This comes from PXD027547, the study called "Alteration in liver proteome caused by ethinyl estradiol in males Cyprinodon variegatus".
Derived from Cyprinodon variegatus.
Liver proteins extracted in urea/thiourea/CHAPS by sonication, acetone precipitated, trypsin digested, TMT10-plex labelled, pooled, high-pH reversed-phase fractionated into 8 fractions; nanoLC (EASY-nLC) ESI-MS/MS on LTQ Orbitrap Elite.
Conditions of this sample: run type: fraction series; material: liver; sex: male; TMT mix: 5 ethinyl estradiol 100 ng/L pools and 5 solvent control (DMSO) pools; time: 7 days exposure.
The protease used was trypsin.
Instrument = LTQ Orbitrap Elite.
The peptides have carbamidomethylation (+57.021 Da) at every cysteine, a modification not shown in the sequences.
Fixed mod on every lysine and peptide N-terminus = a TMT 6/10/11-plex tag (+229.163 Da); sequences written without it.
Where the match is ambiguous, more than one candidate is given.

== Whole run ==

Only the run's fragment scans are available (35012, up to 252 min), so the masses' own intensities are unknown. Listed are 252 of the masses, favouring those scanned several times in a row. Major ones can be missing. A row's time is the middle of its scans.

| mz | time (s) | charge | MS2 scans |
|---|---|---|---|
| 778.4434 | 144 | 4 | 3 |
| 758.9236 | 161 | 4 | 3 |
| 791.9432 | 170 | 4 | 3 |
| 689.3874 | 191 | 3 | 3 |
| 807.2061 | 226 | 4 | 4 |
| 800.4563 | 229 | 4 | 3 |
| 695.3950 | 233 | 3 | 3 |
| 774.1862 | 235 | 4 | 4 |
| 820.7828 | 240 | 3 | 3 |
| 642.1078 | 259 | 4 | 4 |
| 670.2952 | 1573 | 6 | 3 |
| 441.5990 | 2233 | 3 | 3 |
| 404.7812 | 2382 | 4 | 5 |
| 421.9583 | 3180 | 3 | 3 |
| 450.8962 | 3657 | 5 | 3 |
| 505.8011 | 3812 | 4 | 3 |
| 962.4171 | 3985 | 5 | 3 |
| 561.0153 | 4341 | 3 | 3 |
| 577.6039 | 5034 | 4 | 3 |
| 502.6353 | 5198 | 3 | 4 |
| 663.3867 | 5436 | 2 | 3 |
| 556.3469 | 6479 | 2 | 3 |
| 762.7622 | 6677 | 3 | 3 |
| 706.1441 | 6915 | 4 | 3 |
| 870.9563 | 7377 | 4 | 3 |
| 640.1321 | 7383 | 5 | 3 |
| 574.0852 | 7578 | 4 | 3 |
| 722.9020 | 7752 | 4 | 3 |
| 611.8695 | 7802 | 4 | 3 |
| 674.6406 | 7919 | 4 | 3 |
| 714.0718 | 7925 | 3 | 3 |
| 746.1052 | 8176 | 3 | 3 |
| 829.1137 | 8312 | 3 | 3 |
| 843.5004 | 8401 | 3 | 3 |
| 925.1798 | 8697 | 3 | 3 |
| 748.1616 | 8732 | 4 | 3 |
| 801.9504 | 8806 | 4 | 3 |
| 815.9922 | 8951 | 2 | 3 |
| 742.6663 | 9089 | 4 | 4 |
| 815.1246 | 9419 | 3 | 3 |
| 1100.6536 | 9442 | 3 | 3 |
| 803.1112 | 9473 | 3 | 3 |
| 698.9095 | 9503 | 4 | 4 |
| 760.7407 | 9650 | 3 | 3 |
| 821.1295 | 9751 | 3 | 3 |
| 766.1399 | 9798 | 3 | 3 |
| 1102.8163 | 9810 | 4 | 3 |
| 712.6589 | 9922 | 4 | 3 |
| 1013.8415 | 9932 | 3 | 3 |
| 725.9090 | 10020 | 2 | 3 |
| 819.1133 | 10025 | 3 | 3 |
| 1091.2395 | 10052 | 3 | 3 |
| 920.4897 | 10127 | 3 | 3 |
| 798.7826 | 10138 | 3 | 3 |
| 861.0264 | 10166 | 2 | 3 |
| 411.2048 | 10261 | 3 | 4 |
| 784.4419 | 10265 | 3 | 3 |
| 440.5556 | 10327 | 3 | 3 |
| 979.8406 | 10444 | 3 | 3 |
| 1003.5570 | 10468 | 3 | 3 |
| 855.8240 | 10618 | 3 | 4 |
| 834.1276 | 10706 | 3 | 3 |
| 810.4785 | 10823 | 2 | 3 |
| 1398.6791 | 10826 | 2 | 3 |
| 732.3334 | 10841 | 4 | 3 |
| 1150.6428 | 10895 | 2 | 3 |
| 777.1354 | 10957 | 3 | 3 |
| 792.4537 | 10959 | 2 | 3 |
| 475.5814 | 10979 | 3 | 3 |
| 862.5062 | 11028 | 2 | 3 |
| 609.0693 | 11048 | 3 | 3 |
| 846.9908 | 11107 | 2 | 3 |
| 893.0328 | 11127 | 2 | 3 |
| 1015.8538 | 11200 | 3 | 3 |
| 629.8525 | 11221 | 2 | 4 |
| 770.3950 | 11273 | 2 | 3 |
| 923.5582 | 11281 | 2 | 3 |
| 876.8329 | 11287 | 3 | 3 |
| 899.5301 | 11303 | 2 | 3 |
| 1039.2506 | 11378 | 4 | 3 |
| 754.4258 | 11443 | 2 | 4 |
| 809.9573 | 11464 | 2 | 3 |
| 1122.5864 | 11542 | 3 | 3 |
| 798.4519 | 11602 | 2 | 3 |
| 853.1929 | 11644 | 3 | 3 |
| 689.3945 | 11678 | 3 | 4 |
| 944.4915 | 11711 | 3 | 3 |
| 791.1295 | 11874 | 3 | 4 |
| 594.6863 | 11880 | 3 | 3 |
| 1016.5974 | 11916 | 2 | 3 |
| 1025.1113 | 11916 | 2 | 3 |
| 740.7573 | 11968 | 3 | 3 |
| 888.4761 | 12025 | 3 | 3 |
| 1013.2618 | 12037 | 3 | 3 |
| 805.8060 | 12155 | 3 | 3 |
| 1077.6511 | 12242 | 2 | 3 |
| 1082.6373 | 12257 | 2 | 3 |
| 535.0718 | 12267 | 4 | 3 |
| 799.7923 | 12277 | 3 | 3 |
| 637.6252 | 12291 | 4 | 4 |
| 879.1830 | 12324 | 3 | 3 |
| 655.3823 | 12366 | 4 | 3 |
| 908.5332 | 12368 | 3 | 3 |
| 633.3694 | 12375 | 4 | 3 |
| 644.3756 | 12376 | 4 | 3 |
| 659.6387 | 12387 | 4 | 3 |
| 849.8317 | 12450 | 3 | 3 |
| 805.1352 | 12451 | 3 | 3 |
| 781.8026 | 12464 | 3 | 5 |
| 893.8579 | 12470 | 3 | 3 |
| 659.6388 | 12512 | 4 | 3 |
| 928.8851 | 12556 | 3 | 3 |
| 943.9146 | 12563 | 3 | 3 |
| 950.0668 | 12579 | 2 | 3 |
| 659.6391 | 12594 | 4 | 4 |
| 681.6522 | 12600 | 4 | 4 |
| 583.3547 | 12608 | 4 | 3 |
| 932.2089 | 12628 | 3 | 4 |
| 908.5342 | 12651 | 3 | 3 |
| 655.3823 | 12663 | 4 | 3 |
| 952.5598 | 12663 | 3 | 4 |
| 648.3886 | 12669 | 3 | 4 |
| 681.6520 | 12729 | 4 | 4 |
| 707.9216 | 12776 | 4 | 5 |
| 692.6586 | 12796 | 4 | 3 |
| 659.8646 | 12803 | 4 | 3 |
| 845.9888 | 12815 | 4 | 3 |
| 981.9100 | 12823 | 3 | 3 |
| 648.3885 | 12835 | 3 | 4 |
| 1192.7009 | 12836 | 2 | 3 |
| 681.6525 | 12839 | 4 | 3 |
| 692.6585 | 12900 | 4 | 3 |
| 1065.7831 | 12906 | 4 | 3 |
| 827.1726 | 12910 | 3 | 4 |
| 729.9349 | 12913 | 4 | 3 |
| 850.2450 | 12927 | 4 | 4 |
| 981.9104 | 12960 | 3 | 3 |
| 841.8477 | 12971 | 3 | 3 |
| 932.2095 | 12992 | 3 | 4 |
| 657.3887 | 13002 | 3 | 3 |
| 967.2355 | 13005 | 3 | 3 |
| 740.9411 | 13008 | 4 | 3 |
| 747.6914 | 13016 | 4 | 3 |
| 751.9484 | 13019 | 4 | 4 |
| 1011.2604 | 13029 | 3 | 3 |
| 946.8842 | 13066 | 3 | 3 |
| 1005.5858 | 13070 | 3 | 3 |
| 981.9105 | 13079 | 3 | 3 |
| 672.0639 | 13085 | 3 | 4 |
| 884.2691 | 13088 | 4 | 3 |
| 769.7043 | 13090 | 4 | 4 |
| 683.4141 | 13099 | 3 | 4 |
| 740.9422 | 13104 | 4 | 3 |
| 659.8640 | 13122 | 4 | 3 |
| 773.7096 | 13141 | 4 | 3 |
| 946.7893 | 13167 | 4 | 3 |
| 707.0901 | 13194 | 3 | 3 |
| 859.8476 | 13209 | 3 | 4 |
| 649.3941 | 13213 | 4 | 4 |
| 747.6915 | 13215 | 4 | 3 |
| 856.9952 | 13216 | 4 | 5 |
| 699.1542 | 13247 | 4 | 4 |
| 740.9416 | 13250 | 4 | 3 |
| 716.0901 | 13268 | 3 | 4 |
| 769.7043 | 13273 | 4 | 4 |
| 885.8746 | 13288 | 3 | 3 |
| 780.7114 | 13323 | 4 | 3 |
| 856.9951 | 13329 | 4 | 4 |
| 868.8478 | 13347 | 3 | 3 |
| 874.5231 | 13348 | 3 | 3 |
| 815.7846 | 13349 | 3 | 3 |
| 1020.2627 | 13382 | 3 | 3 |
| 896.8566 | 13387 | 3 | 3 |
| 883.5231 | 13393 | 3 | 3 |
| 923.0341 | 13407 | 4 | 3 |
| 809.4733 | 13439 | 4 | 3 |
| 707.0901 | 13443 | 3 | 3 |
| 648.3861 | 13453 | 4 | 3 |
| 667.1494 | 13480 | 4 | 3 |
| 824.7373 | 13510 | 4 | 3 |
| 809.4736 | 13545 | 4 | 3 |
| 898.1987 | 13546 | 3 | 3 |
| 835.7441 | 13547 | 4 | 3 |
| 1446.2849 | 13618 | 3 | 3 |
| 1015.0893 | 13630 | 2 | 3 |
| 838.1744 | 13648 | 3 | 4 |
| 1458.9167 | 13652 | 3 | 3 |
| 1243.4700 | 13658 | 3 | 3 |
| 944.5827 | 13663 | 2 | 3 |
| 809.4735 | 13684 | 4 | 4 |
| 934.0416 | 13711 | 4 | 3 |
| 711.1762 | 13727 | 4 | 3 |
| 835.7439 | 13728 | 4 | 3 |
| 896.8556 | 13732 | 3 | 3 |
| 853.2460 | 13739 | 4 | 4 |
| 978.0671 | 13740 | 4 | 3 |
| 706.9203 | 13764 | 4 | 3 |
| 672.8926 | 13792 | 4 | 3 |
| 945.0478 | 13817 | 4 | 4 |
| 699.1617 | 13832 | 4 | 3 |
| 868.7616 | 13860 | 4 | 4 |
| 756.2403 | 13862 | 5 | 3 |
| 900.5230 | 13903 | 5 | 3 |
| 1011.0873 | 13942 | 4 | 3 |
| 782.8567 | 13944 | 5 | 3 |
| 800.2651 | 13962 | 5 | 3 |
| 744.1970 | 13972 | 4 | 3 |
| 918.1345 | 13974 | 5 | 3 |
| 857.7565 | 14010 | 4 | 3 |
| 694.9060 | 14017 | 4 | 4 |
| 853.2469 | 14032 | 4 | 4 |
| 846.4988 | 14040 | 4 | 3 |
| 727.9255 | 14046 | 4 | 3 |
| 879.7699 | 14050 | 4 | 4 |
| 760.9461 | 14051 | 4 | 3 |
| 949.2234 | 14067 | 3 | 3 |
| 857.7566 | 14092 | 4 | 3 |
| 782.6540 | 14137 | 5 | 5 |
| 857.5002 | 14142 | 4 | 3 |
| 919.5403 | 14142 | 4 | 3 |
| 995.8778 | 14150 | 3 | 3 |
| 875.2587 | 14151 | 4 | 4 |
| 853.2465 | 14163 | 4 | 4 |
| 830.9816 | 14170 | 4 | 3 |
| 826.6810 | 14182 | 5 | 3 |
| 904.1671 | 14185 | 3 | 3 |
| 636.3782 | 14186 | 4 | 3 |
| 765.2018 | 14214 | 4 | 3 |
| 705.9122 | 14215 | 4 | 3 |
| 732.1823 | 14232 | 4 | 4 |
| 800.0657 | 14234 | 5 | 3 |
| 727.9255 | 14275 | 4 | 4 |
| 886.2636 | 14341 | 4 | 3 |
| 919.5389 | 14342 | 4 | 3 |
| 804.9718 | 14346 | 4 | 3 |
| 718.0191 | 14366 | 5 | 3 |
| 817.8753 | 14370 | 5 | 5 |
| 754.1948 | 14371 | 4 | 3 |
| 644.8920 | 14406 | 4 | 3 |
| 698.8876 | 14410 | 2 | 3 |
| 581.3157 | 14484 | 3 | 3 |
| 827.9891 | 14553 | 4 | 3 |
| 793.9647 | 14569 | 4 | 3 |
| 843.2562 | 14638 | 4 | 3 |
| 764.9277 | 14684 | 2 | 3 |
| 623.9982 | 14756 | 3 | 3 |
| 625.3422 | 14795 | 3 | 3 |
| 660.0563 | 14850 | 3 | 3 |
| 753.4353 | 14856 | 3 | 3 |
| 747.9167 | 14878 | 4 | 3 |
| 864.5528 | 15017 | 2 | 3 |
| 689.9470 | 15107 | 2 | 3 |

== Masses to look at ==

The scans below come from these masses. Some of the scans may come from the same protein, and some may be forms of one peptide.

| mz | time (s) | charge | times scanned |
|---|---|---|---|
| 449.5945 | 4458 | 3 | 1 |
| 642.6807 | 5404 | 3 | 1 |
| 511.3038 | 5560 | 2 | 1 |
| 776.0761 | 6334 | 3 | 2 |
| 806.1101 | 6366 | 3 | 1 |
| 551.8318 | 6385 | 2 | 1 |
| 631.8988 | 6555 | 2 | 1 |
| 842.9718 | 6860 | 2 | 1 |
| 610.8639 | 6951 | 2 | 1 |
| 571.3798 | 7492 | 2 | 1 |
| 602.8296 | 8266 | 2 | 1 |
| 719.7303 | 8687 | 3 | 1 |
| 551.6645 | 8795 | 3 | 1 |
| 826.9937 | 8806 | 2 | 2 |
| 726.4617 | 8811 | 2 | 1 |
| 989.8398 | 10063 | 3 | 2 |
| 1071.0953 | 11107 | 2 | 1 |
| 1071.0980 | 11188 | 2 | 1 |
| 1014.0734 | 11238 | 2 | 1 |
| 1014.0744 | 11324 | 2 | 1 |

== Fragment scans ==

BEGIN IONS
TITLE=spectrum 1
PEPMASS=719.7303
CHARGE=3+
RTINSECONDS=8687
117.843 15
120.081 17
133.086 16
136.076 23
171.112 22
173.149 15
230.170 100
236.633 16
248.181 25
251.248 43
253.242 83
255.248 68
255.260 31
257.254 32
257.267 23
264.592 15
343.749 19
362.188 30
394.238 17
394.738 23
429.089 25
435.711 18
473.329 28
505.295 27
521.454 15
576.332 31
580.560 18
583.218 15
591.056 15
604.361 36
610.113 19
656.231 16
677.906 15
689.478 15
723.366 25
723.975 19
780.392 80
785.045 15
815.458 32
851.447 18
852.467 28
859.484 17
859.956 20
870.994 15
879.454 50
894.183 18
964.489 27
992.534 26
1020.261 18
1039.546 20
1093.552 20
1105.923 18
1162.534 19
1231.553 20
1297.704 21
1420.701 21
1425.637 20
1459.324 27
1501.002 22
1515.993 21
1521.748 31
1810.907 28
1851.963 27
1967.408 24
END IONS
Interpreted peaks: 604.361 -> y3 +NKN, 852.467 -> y5 +TF, 505.295 -> b2 +FQ, 576.332 -> b3 +A, 723.366 -> b4 +M[Oxidation], 780.392 -> b5 +G, 879.454 -> b6 +V, 992.534 -> b7 +I, 964.489 -> y6-NH3, 815.458 -> b6-CH4SO, 120.081 -> F immonium, 230.170 -> tag ion
Match: FQAM[Oxidation]GVIIAETFNKN
Confidence: 99%

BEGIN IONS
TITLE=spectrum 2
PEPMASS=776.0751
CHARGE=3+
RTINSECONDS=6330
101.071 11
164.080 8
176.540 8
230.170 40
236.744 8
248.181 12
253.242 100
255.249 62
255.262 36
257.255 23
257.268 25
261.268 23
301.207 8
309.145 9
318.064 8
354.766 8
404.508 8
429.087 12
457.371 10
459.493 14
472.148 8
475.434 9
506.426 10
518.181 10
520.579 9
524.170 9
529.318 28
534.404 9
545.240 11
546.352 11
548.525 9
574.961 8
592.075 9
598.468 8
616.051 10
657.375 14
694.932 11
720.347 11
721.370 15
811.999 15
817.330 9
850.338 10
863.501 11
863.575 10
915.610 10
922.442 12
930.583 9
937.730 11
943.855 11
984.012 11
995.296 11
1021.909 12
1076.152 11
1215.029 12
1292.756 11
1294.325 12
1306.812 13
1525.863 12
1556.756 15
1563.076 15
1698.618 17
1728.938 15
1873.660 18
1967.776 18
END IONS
Interpreted peaks: 863.501 -> y5, 721.370 -> y10++, 1556.756 -> y11 +D, 301.207 -> b1 +A, 529.318 -> b3 +LD, 657.375 -> b4 +Q, 101.071 -> Q immonium, 230.170 -> tag ion
Match: ALDQLDGTQYEEMKAR
Confidence: 90%

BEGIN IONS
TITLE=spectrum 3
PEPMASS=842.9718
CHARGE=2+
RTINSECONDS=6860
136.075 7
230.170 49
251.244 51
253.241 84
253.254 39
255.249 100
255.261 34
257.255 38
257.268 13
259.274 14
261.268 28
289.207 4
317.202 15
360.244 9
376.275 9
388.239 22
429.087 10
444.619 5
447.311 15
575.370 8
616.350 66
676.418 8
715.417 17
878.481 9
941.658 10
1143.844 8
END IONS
Interpreted peaks: 376.275 -> y1 +K, 447.311 -> y2 +A, 575.370 -> y3 +Q, 676.418 -> y4 +T, 317.202 -> b1 +S, 388.239 -> b2 +A, 616.350 -> b4 +ID, 715.417 -> b5 +V, 878.481 -> b6 +Y, 289.207 -> a1, 360.244 -> a2, 136.075 -> Y immonium, 230.170 -> tag ion
Match: SAIDVYMTQAK
Confidence: 99%

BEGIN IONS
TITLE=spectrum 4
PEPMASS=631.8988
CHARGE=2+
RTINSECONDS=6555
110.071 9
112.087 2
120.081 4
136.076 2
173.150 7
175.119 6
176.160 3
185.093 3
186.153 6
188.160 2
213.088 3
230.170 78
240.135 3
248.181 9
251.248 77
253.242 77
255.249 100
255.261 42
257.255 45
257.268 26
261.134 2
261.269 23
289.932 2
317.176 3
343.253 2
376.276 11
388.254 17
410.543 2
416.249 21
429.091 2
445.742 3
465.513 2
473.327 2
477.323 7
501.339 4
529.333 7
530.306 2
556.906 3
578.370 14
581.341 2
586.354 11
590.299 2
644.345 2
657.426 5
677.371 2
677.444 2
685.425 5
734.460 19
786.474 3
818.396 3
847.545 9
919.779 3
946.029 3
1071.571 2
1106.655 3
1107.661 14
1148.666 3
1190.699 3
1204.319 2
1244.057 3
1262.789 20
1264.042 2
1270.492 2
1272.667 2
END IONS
Interpreted peaks: 376.276 -> y1 +K, 477.323 -> y2 +T, 578.370 -> y3 +T, 677.444 -> y4 +V, 734.460 -> y5 +G, 847.545 -> y6 +I, 416.249 -> b1 +W, 529.333 -> b2 +I, 586.354 -> b3 +G, 685.425 -> b4 +V, 786.474 -> b5 +T, 388.254 -> a1, 501.339 -> a2, 657.426 -> a4, 1262.789 -> precursor, 230.170 -> tag ion
Match: WIGVTTK
Confidence: 99%

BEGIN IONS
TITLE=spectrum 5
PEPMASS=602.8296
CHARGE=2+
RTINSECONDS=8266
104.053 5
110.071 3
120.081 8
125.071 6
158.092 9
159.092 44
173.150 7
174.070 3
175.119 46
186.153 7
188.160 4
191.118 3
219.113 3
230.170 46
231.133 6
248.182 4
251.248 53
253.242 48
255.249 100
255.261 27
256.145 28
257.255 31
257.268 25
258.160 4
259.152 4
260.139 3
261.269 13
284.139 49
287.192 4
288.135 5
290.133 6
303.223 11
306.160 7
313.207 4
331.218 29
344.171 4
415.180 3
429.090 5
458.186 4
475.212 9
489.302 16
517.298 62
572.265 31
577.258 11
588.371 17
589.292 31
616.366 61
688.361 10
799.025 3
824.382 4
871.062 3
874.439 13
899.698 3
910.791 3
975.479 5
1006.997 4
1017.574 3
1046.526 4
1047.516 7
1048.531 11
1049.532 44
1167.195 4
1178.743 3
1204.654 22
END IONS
Interpreted peaks: 175.119 -> y1 +R, 306.160 -> y2 +M, 589.292 -> y4 +PW, 688.361 -> y5 +V, 874.439 -> y6 +W, 331.218 -> b1 +T, 517.298 -> b2 +W, 616.366 -> b3 +V, 158.092 -> y1-NH3, 475.212 -> y3-NH3, 572.265 -> y4-NH3, 303.223 -> a1, 489.302 -> a2, 588.371 -> a3, 1204.654 -> precursor, 415.180 -> int. PWM, 104.053 -> M immonium, 159.092 -> W immonium, 230.170 -> tag ion
Match: TWVPWMR
Confidence: 98%

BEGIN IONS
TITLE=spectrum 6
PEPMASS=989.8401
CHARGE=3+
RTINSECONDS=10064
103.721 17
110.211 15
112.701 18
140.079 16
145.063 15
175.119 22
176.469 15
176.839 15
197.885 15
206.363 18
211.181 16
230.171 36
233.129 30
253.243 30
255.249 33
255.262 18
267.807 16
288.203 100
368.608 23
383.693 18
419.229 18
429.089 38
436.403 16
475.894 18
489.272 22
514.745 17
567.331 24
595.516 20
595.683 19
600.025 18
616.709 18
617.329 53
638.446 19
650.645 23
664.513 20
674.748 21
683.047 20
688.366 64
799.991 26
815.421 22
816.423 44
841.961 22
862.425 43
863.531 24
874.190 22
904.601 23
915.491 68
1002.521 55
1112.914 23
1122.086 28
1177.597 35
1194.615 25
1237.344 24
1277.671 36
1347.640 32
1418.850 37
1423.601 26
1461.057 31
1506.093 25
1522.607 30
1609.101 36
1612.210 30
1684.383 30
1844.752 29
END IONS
Interpreted peaks: 175.119 -> y1 +R, 288.203 -> y2 +L, 862.425 -> y8, 1177.597 -> y11 +TTI, 489.272 -> b2 +QM, 617.329 -> b3 +Q, 688.366 -> b4 +A, 816.423 -> b5 +Q, 915.491 -> b6 +V, 1002.521 -> b7 +S, 230.171 -> tag ion
Match: QMQAQVSPYTDNVVTTIAESTADLR
Confidence: 90%

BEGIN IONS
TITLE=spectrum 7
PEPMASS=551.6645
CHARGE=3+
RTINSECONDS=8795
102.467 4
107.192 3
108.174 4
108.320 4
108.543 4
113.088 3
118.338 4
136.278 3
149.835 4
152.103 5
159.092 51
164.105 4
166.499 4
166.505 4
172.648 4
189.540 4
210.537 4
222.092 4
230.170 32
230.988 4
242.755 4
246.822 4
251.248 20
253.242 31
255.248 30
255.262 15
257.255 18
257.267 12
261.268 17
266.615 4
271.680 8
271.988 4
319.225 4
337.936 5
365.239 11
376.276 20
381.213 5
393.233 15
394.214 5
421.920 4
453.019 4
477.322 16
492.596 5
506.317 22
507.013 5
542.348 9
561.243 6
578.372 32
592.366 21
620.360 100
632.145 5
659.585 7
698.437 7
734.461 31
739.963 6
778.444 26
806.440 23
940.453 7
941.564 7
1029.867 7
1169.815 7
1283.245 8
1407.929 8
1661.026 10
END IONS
Relative to scan 4, this peptide measures about 390.19 Da heavier. Shared peaks include that scan's y1, y2, y3 and y5. Shifted by that mass: scan 4's b1 to 806.440 (b4 here).
Interpreted peaks: 376.276 -> y1 +K, 477.322 -> y2 +T, 578.372 -> y3 +T, 734.461 -> y5 +GV, 393.233 -> b1 +Y, 506.317 -> b2 +L, 620.360 -> b3 +N, 806.440 -> b4 +W, 365.239 -> a1, 592.366 -> a3, 778.444 -> a4, 159.092 -> W immonium, 230.170 -> tag ion
Match: YLNWIGVTTK
Confidence: 99%

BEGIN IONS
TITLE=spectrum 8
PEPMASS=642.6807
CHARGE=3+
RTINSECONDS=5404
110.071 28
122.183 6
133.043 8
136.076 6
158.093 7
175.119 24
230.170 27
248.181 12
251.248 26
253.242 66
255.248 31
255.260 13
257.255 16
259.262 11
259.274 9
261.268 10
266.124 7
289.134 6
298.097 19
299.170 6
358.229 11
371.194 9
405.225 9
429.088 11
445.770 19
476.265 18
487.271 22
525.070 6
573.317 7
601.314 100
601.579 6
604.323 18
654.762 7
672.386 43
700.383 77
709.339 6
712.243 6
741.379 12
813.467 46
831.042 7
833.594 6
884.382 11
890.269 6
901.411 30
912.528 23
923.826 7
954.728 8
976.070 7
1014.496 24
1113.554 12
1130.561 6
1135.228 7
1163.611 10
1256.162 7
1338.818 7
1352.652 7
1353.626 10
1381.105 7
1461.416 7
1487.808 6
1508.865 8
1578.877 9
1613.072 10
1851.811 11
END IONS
Interpreted peaks: 175.119 -> y1 +R, 405.225 -> y3 +VM, 476.265 -> y4 +A, 604.323 -> y5 +Q, 741.379 -> y6 +H, 371.194 -> y6++, 901.411 -> y7 +C, 1014.496 -> y8 +I, 1113.554 -> y9 +V, 358.229 -> b1 +Q, 487.271 -> b2 +E, 601.314 -> b3 +N, 700.383 -> b4 +V, 813.467 -> b5 +L, 912.528 -> b6 +V, 158.093 -> y1-NH3, 289.134 -> y2-NH3, 884.382 -> y7-NH3, 573.317 -> a3, 672.386 -> a4, 266.124 -> int. HQ, 298.097 -> int. CH, 299.170 -> int. QAV, 110.071 -> H immonium, 133.043 -> C(cam) immonium, 230.170 -> tag ion
Match: QENVLVICHQAVMR
Confidence: 99%

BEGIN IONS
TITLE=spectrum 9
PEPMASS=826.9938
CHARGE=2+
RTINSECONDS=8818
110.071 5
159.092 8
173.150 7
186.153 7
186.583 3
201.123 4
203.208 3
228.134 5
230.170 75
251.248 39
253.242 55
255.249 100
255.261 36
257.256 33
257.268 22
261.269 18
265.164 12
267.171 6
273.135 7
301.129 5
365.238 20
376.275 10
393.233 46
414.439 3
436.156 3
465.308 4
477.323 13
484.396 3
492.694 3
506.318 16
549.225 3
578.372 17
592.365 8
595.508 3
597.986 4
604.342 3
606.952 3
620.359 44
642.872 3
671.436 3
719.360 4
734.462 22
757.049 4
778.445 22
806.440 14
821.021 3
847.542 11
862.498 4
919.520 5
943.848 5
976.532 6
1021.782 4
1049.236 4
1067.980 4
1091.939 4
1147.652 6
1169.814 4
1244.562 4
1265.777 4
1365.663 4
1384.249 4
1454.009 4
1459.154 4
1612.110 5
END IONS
The same neutral mass as scan 7, at another charge and at about the same time. Recurring here: scan 7's b1, b2, b3, b4, y1, y2, y3 and y5.
Interpreted peaks: 376.275 -> y1 +K, 477.323 -> y2 +T, 578.372 -> y3 +T, 734.462 -> y5 +GV, 847.542 -> y6 +I, 393.233 -> b1 +Y, 506.318 -> b2 +L, 620.359 -> b3 +N, 806.440 -> b4 +W, 919.520 -> b5 +I, 365.238 -> a1, 592.365 -> a3, 778.445 -> a4, 159.092 -> W immonium, 230.170 -> tag ion
Match: YLNWIGVTTK
Confidence: 99%

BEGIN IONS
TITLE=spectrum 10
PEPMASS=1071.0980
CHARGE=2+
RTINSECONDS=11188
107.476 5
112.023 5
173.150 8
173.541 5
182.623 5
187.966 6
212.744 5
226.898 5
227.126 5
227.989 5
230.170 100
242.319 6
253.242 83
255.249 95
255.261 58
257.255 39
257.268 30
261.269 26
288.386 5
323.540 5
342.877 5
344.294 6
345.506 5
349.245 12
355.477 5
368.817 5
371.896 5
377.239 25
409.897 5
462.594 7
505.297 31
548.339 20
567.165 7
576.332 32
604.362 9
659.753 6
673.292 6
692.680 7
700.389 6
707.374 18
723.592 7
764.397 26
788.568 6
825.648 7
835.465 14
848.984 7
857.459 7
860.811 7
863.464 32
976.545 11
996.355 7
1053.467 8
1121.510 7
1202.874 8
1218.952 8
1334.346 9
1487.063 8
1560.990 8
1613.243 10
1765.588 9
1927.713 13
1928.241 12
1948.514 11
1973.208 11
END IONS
Compared with scan 1, this peptide measures about 15.99 Da lighter. Shared peaks include scan 1's b2, b3 and y3. Moved by the same mass: that scan's b4 to 707.374, b5 to 764.397, b6 to 863.464, b7 to 976.545.
Interpreted peaks: 604.362 -> y3 +NKN, 377.239 -> b1 +F, 505.297 -> b2 +Q, 576.332 -> b3 +A, 707.374 -> b4 +M, 764.397 -> b5 +G, 863.464 -> b6 +V, 976.545 -> b7 +I, 349.245 -> a1, 548.339 -> a3, 835.465 -> a6, 230.170 -> tag ion
Match: FQAMGVIIAETFNKN
Confidence: 99%

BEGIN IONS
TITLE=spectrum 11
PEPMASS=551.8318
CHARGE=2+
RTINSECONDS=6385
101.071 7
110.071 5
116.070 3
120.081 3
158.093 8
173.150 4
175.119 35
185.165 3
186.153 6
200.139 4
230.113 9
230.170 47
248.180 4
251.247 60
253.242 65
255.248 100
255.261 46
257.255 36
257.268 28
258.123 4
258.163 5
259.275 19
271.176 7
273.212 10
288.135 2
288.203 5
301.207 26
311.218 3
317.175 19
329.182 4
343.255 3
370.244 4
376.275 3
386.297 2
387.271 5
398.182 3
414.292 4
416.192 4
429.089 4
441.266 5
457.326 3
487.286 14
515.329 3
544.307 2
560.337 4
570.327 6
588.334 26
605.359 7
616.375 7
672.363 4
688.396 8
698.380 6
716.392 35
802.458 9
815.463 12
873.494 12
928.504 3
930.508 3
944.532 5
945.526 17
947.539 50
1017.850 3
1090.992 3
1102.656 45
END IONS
Interpreted peaks: 175.119 -> y1 +R, 288.203 -> y2 +L, 387.271 -> y3 +V, 515.329 -> y4 +Q, 616.375 -> y5 +T, 802.458 -> y6 +W, 301.207 -> b1 +A, 487.286 -> b2 +W, 588.334 -> b3 +T, 716.392 -> b4 +Q, 815.463 -> b5 +V, 158.093 -> y1-NH3, 271.176 -> y2-NH3, 370.244 -> y3-NH3, 570.327 -> b3-H2O, 698.380 -> b4-H2O, 273.212 -> a1, 560.337 -> a3, 688.396 -> a4, 1102.656 -> precursor, 329.182 -> int. TQV, 398.182 -> int. WTQ-H2O, 416.192 -> int. WTQ, 101.071 -> Q immonium, 230.170 -> tag ion
Match: AWTQVLR
Confidence: 99%

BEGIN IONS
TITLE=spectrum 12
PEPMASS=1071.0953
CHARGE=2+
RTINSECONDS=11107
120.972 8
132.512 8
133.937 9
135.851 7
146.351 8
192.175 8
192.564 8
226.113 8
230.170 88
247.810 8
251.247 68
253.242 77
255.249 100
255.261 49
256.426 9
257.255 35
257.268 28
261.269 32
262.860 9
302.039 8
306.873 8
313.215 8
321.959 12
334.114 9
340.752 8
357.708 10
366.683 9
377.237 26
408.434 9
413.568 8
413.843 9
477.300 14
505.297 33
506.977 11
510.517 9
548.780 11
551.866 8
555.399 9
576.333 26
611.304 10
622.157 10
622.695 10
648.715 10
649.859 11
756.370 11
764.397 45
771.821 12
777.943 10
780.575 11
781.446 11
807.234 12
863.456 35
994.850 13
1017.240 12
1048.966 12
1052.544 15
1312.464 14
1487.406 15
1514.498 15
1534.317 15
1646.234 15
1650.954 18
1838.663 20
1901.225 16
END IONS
The same precursor as scan 10. Shared peaks include scan 10's b1, b2, b3, b5 and b6.
Interpreted peaks: 1052.544 -> y7, 377.237 -> b1 +F, 505.297 -> b2 +Q, 576.333 -> b3 +A, 764.397 -> b5 +MG, 863.456 -> b6 +V, 477.300 -> a2, 230.170 -> tag ion
Match: FQAMGVIIAETFNKN
Confidence: 90%

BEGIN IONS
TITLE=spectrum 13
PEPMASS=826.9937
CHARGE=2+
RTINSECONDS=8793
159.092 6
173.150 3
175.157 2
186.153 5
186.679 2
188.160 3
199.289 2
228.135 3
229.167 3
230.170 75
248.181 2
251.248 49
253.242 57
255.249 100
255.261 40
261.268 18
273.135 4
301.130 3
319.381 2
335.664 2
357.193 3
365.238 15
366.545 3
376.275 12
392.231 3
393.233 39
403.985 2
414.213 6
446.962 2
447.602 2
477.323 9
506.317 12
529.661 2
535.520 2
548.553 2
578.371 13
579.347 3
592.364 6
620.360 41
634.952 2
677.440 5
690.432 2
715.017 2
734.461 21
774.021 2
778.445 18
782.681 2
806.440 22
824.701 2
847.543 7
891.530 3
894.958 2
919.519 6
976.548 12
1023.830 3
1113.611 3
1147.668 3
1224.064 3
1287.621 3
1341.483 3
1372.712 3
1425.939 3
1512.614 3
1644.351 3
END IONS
Same precursor as scan 9 and at about the same time. Recurring here: that scan's b3, b4, b5, y1, y2, y3, y5 and y6.
Interpreted peaks: 376.275 -> y1 +K, 477.323 -> y2 +T, 578.371 -> y3 +T, 677.440 -> y4 +V, 734.461 -> y5 +G, 847.543 -> y6 +I, 1147.668 -> y8 +NW, 393.233 -> b1 +Y, 506.317 -> b2 +L, 620.360 -> b3 +N, 806.440 -> b4 +W, 919.519 -> b5 +I, 976.548 -> b6 +G, 365.238 -> a1, 592.364 -> a3, 778.445 -> a4, 891.530 -> a5, 357.193 -> int. WIG, 414.213 -> int. LNW, 159.092 -> W immonium, 230.170 -> tag ion
Match: YLNWIGVTTK
Confidence: 99%

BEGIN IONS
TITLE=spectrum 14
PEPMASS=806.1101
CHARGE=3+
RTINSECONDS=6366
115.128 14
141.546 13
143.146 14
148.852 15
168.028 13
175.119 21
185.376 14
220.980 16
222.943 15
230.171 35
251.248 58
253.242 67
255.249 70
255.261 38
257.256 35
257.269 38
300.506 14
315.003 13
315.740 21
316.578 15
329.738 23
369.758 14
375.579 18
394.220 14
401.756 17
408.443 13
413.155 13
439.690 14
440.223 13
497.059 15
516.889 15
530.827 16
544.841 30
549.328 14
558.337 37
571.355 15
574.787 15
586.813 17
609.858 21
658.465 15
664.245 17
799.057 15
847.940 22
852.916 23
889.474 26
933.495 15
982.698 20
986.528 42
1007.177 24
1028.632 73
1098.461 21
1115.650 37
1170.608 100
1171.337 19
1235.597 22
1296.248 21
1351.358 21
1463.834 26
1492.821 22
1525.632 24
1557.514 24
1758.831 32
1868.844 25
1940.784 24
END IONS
Interpreted peaks: 175.119 -> y1 +R, 571.355 -> y5, 889.474 -> y9, 986.528 -> y10 +P, 1170.608 -> y12 +PS, 1758.831 -> y17, 658.465 -> b2 +AK, 329.738 -> b2++, 1028.632 -> b5 +PWS, 1115.650 -> b6 +S, 558.337 -> b6++, 549.328 -> b6-H2O++, 230.171 -> tag ion
Match: AKPWSSMPSPGSSSSPLVR
Confidence: 85%

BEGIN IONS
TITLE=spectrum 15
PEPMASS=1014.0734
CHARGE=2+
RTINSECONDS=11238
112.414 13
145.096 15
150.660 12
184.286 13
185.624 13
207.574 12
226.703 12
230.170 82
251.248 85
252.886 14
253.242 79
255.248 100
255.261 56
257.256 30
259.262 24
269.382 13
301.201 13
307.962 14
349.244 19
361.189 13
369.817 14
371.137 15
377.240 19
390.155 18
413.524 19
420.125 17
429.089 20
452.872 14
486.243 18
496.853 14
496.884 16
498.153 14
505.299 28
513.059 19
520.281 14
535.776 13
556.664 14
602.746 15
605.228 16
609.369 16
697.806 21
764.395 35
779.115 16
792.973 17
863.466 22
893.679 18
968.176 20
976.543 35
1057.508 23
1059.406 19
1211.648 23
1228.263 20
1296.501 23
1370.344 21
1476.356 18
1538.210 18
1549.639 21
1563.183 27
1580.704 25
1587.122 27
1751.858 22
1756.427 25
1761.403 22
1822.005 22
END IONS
Compared with scan 12, the neutral mass is about 114.04 Da lighter. The peaks in common include that scan's b1, b2, b5 and b6.
Interpreted peaks: 377.240 -> b1 +F, 505.299 -> b2 +Q, 764.395 -> b5 +AMG, 863.466 -> b6 +V, 976.543 -> b7 +I, 349.244 -> a1, 230.170 -> tag ion
Match: FQAMGVIIAETFNK
Confidence: 90%

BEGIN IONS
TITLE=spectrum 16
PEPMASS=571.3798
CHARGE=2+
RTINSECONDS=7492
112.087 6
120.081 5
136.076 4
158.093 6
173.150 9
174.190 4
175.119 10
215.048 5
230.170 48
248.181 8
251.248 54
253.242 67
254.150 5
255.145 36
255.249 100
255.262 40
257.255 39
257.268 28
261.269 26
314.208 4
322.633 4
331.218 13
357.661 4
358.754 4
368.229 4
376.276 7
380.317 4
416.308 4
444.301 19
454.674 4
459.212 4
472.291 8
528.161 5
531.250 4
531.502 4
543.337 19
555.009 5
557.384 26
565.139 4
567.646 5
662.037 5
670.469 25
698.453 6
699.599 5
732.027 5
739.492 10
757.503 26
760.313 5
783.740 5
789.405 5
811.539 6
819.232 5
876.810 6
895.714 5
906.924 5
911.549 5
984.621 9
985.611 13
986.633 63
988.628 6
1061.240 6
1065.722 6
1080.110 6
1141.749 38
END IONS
Interpreted peaks: 175.119 -> y1 +R, 472.291 -> y4 +SLP, 698.453 -> y6 +IL, 811.539 -> y7 +I, 331.218 -> b1 +T, 444.301 -> b2 +I, 557.384 -> b3 +I, 670.469 -> b4 +L, 757.503 -> b5 +S, 158.093 -> y1-NH3, 255.145 -> y2-NH3, 368.229 -> y3-NH3, 739.492 -> b5-H2O, 416.308 -> a2, 1141.749 -> precursor, 314.208 -> int. ILS, 112.087 -> R-NH3 immonium, 230.170 -> tag ion
Match: TIILSLPR
Confidence: 99%

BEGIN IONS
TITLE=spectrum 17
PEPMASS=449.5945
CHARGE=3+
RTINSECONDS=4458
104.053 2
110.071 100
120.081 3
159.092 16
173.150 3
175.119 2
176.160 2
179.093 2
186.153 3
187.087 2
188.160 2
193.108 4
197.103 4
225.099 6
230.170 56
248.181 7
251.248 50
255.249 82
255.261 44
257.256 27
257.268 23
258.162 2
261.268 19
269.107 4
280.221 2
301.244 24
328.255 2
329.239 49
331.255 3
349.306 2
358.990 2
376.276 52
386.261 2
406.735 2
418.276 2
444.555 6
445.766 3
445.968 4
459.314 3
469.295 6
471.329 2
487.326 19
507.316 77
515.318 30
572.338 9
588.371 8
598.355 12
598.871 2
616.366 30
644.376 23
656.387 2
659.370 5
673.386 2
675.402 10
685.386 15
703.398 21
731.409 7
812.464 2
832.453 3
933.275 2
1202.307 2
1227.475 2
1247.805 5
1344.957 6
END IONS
Interpreted peaks: 376.276 -> y1 +K, 507.316 -> y2 +M, 644.376 -> y3 +H, 731.409 -> y4 +S, 832.453 -> y5 +T, 329.239 -> b1 +V, 515.318 -> b2 +W, 616.366 -> b3 +T, 703.398 -> b4 +S, 598.355 -> b3-H2O, 685.386 -> b4-H2O, 301.244 -> a1, 487.326 -> a2, 588.371 -> a3, 675.402 -> a4, 197.103 -> int. SH-CO, 225.099 -> int. SH, 269.107 -> int. HM, 104.053 -> M immonium, 110.071 -> H immonium, 159.092 -> W immonium, 230.170 -> tag ion
Match: VWTSHMK
Confidence: 99%

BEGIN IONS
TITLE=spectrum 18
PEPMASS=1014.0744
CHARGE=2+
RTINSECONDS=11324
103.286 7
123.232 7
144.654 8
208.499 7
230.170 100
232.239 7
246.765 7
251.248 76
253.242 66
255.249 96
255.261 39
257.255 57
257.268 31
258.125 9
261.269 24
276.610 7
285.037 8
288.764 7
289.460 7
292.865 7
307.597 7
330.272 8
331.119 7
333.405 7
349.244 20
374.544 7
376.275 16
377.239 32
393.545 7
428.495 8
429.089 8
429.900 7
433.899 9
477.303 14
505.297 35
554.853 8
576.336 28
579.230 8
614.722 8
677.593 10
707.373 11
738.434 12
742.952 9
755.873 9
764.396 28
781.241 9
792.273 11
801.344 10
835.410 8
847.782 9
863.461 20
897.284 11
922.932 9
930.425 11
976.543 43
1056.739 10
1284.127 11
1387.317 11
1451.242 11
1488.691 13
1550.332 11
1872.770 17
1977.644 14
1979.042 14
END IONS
The same precursor as scan 15. The peaks in common include that scan's b1, b2, b5, b6 and b7.
Interpreted peaks: 376.275 -> y1 +K, 738.434 -> y4 +TFN, 377.239 -> b1 +F, 505.297 -> b2 +Q, 576.336 -> b3 +A, 707.373 -> b4 +M, 764.396 -> b5 +G, 863.461 -> b6 +V, 976.543 -> b7 +I, 349.244 -> a1, 477.303 -> a2, 230.170 -> tag ion
Match: FQAMGVIIAETFNK
Confidence: 99%

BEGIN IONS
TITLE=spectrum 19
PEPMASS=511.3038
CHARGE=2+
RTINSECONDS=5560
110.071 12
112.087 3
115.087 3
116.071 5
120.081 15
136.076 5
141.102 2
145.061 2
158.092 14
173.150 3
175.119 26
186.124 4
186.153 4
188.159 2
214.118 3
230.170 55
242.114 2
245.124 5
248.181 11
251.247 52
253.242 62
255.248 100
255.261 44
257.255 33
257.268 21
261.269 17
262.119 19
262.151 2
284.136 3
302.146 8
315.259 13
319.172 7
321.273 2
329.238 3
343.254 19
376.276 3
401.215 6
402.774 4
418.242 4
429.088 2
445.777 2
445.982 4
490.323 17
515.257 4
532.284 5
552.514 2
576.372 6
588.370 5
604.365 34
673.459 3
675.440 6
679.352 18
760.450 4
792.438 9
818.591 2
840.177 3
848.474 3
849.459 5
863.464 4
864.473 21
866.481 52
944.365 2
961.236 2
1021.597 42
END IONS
Interpreted peaks: 175.119 -> y1 +R, 262.151 -> y2 +S, 319.172 -> y3 +G, 418.242 -> y4 +V, 532.284 -> y5 +N, 679.352 -> y6 +F, 343.254 -> b1 +I, 490.323 -> b2 +F, 604.365 -> b3 +N, 760.450 -> b5 +VG, 158.092 -> y1-NH3, 245.124 -> y2-NH3, 302.146 -> y3-NH3, 401.215 -> y4-NH3, 515.257 -> y5-NH3, 315.259 -> a1, 576.372 -> a3, 1021.597 -> precursor, 112.087 -> R-NH3 immonium, 120.081 -> F immonium, 230.170 -> tag ion
Match: IFNVGSR
Confidence: 99%

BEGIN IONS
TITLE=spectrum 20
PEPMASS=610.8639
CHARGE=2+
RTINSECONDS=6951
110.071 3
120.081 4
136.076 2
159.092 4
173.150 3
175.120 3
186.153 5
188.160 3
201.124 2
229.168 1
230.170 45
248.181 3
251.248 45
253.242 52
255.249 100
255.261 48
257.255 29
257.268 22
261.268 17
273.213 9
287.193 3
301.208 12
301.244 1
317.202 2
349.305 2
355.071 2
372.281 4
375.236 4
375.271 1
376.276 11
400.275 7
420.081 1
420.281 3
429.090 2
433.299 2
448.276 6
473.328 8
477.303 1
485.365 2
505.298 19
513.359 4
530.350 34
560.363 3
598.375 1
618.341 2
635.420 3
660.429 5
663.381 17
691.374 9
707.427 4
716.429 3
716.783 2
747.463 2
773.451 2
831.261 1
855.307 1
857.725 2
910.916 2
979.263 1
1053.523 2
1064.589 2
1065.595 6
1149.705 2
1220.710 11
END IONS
Interpreted peaks: 376.276 -> y1 +K, 433.299 -> y2 +G, 530.350 -> y3 +P, 716.429 -> y4 +W, 773.451 -> y5 +G, 301.208 -> b1 +A, 448.276 -> b2 +F, 505.298 -> b3 +G, 691.374 -> b4 +W, 273.213 -> a1, 420.281 -> a2, 477.303 -> a3, 663.381 -> a4, 120.081 -> F immonium, 159.092 -> W immonium, 230.170 -> tag ion
Match: AFGWPGK
Confidence: 99%
Probable second peptide in the scan: GLIFSPK, charge 2, m/z 610.39; its peaks: 400.275 -> b2, 473.328 -> y2, 513.359 -> b3, 560.363 -> y3, 660.429 -> b4, 707.427 -> y4, 747.463 -> b5

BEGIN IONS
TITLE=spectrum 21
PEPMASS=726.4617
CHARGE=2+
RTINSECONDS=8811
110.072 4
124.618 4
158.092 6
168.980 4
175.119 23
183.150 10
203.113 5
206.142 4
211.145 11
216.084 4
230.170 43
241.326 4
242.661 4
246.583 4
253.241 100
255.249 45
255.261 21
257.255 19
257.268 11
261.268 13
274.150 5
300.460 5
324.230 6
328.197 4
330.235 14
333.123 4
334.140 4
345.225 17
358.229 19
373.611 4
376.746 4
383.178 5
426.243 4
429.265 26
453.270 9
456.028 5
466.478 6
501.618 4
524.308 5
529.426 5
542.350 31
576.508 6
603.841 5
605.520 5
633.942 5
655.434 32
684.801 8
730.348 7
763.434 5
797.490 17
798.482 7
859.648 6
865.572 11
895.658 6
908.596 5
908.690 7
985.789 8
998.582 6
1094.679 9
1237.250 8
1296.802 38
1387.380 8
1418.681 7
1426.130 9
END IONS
Interpreted peaks: 175.119 -> y1 +R, 345.225 -> y3 +AV, 797.490 -> y7, 358.229 -> b1 +Q, 429.265 -> b2 +A, 542.350 -> b3 +L, 655.434 -> b4 +I, 865.572 -> b6 +PI, 158.092 -> y1-NH3, 328.197 -> y3-NH3, 330.235 -> a1, 324.230 -> int. LIP, 453.270 -> int. PIIE, 524.308 -> int. PIIEA, 230.170 -> tag ion
Match: QALIPIIEAVR
Confidence: 99%

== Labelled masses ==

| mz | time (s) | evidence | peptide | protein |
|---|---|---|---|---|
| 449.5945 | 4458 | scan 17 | VWTSHMK | 6-phosphofructo-2-kinase/fructose-2,6-bisphosphatase-like (A0A3Q2DUV8) |
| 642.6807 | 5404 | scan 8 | QENVLVICHQAVMR | 6-phosphofructo-2-kinase/fructose-2,6-bisphosphatase-like (A0A3Q2DUV8) |
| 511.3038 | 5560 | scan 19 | IFNVGSR | 6-phosphofructo-2-kinase/fructose-2,6-bisphosphatase-like (A0A3Q2DUV8) |
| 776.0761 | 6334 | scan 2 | ALDQLDGTQYEEMKAR | Apolipoprotein A-Ib (A0A3Q2D4Y7) |
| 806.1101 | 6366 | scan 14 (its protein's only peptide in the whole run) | AKPWSSMPSPGSSSSPLVR | Mitotic spindle positioning (A0A3Q2EB59) (rests on one peptide) |
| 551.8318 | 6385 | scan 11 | AWTQVLR | Dynein, cytoplasmic 1, heavy chain 1 (A0A3Q2D1J2) |
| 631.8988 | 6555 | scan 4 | WIGVTTK | 6-phosphofructo-2-kinase/fructose-2,6-bisphosphatase-like (A0A3Q2DUV8) |
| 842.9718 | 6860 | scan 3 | SAIDVYMTQAK | Apolipoprotein A-Ib (A0A3Q2D4Y7) |
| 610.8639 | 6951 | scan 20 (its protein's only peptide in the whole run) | AFGWPGK | Solute carrier family 38 member 4 (A0A3Q2E8X7) (rests on one peptide) |
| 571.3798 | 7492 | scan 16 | TIILSLPR | Dynein, cytoplasmic 1, heavy chain 1 (A0A3Q2D1J2) |
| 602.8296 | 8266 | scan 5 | TWVPWMR | 6-phosphofructo-2-kinase/fructose-2,6-bisphosphatase-like (A0A3Q2DUV8) |
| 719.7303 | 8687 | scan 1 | FQAM[Oxidation]GVIIAETFNKN | Apolipoprotein A-Ib (A0A3Q2D4Y7) |
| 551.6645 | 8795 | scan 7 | YLNWIGVTTK | 6-phosphofructo-2-kinase/fructose-2,6-bisphosphatase-like (A0A3Q2DUV8) |
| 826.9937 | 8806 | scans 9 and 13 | YLNWIGVTTK | 6-phosphofructo-2-kinase/fructose-2,6-bisphosphatase-like (A0A3Q2DUV8) |
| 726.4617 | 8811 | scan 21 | QALIPIIEAVR | Apolipoprotein A-Ib (A0A3Q2D4Y7) |
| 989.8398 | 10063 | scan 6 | QMQAQVSPYTDNVVTTIAESTADLR | Apolipoprotein A-Ib (A0A3Q2D4Y7) |
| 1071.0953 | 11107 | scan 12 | FQAMGVIIAETFNKN | Apolipoprotein A-Ib (A0A3Q2D4Y7) |
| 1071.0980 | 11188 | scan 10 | FQAMGVIIAETFNKN | Apolipoprotein A-Ib (A0A3Q2D4Y7) |
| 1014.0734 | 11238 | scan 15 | FQAMGVIIAETFNK | Apolipoprotein A-Ib (A0A3Q2D4Y7) |
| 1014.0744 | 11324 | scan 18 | FQAMGVIIAETFNK | Apolipoprotein A-Ib (A0A3Q2D4Y7) |

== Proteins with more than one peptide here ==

- Scans 1, 2, 3, 6, 10, 12, 15, 18 and 21: 6 peptides of Apolipoprotein A-Ib (A0A3Q2D4Y7). These scans cover residues 34-44, 50-65, 79-103, 181-191 and 249-263 of its 263 residues.
- Scans 4, 5, 7, 8, 9, 13, 17 and 19: 6 peptides of 6-phosphofructo-2-kinase/fructose-2,6-bisphosphatase-like (A0A3Q2DUV8). These scans cover residues 16-22, 63-72, 219-225, 300-306 and 384-397 of its 470 residues.
- Scans 11 and 16: 2 peptides of Dynein, cytoplasmic 1, heavy chain 1 (A0A3Q2D1J2). These scans cover residues 873-879 and 943-950 of its 1702 residues.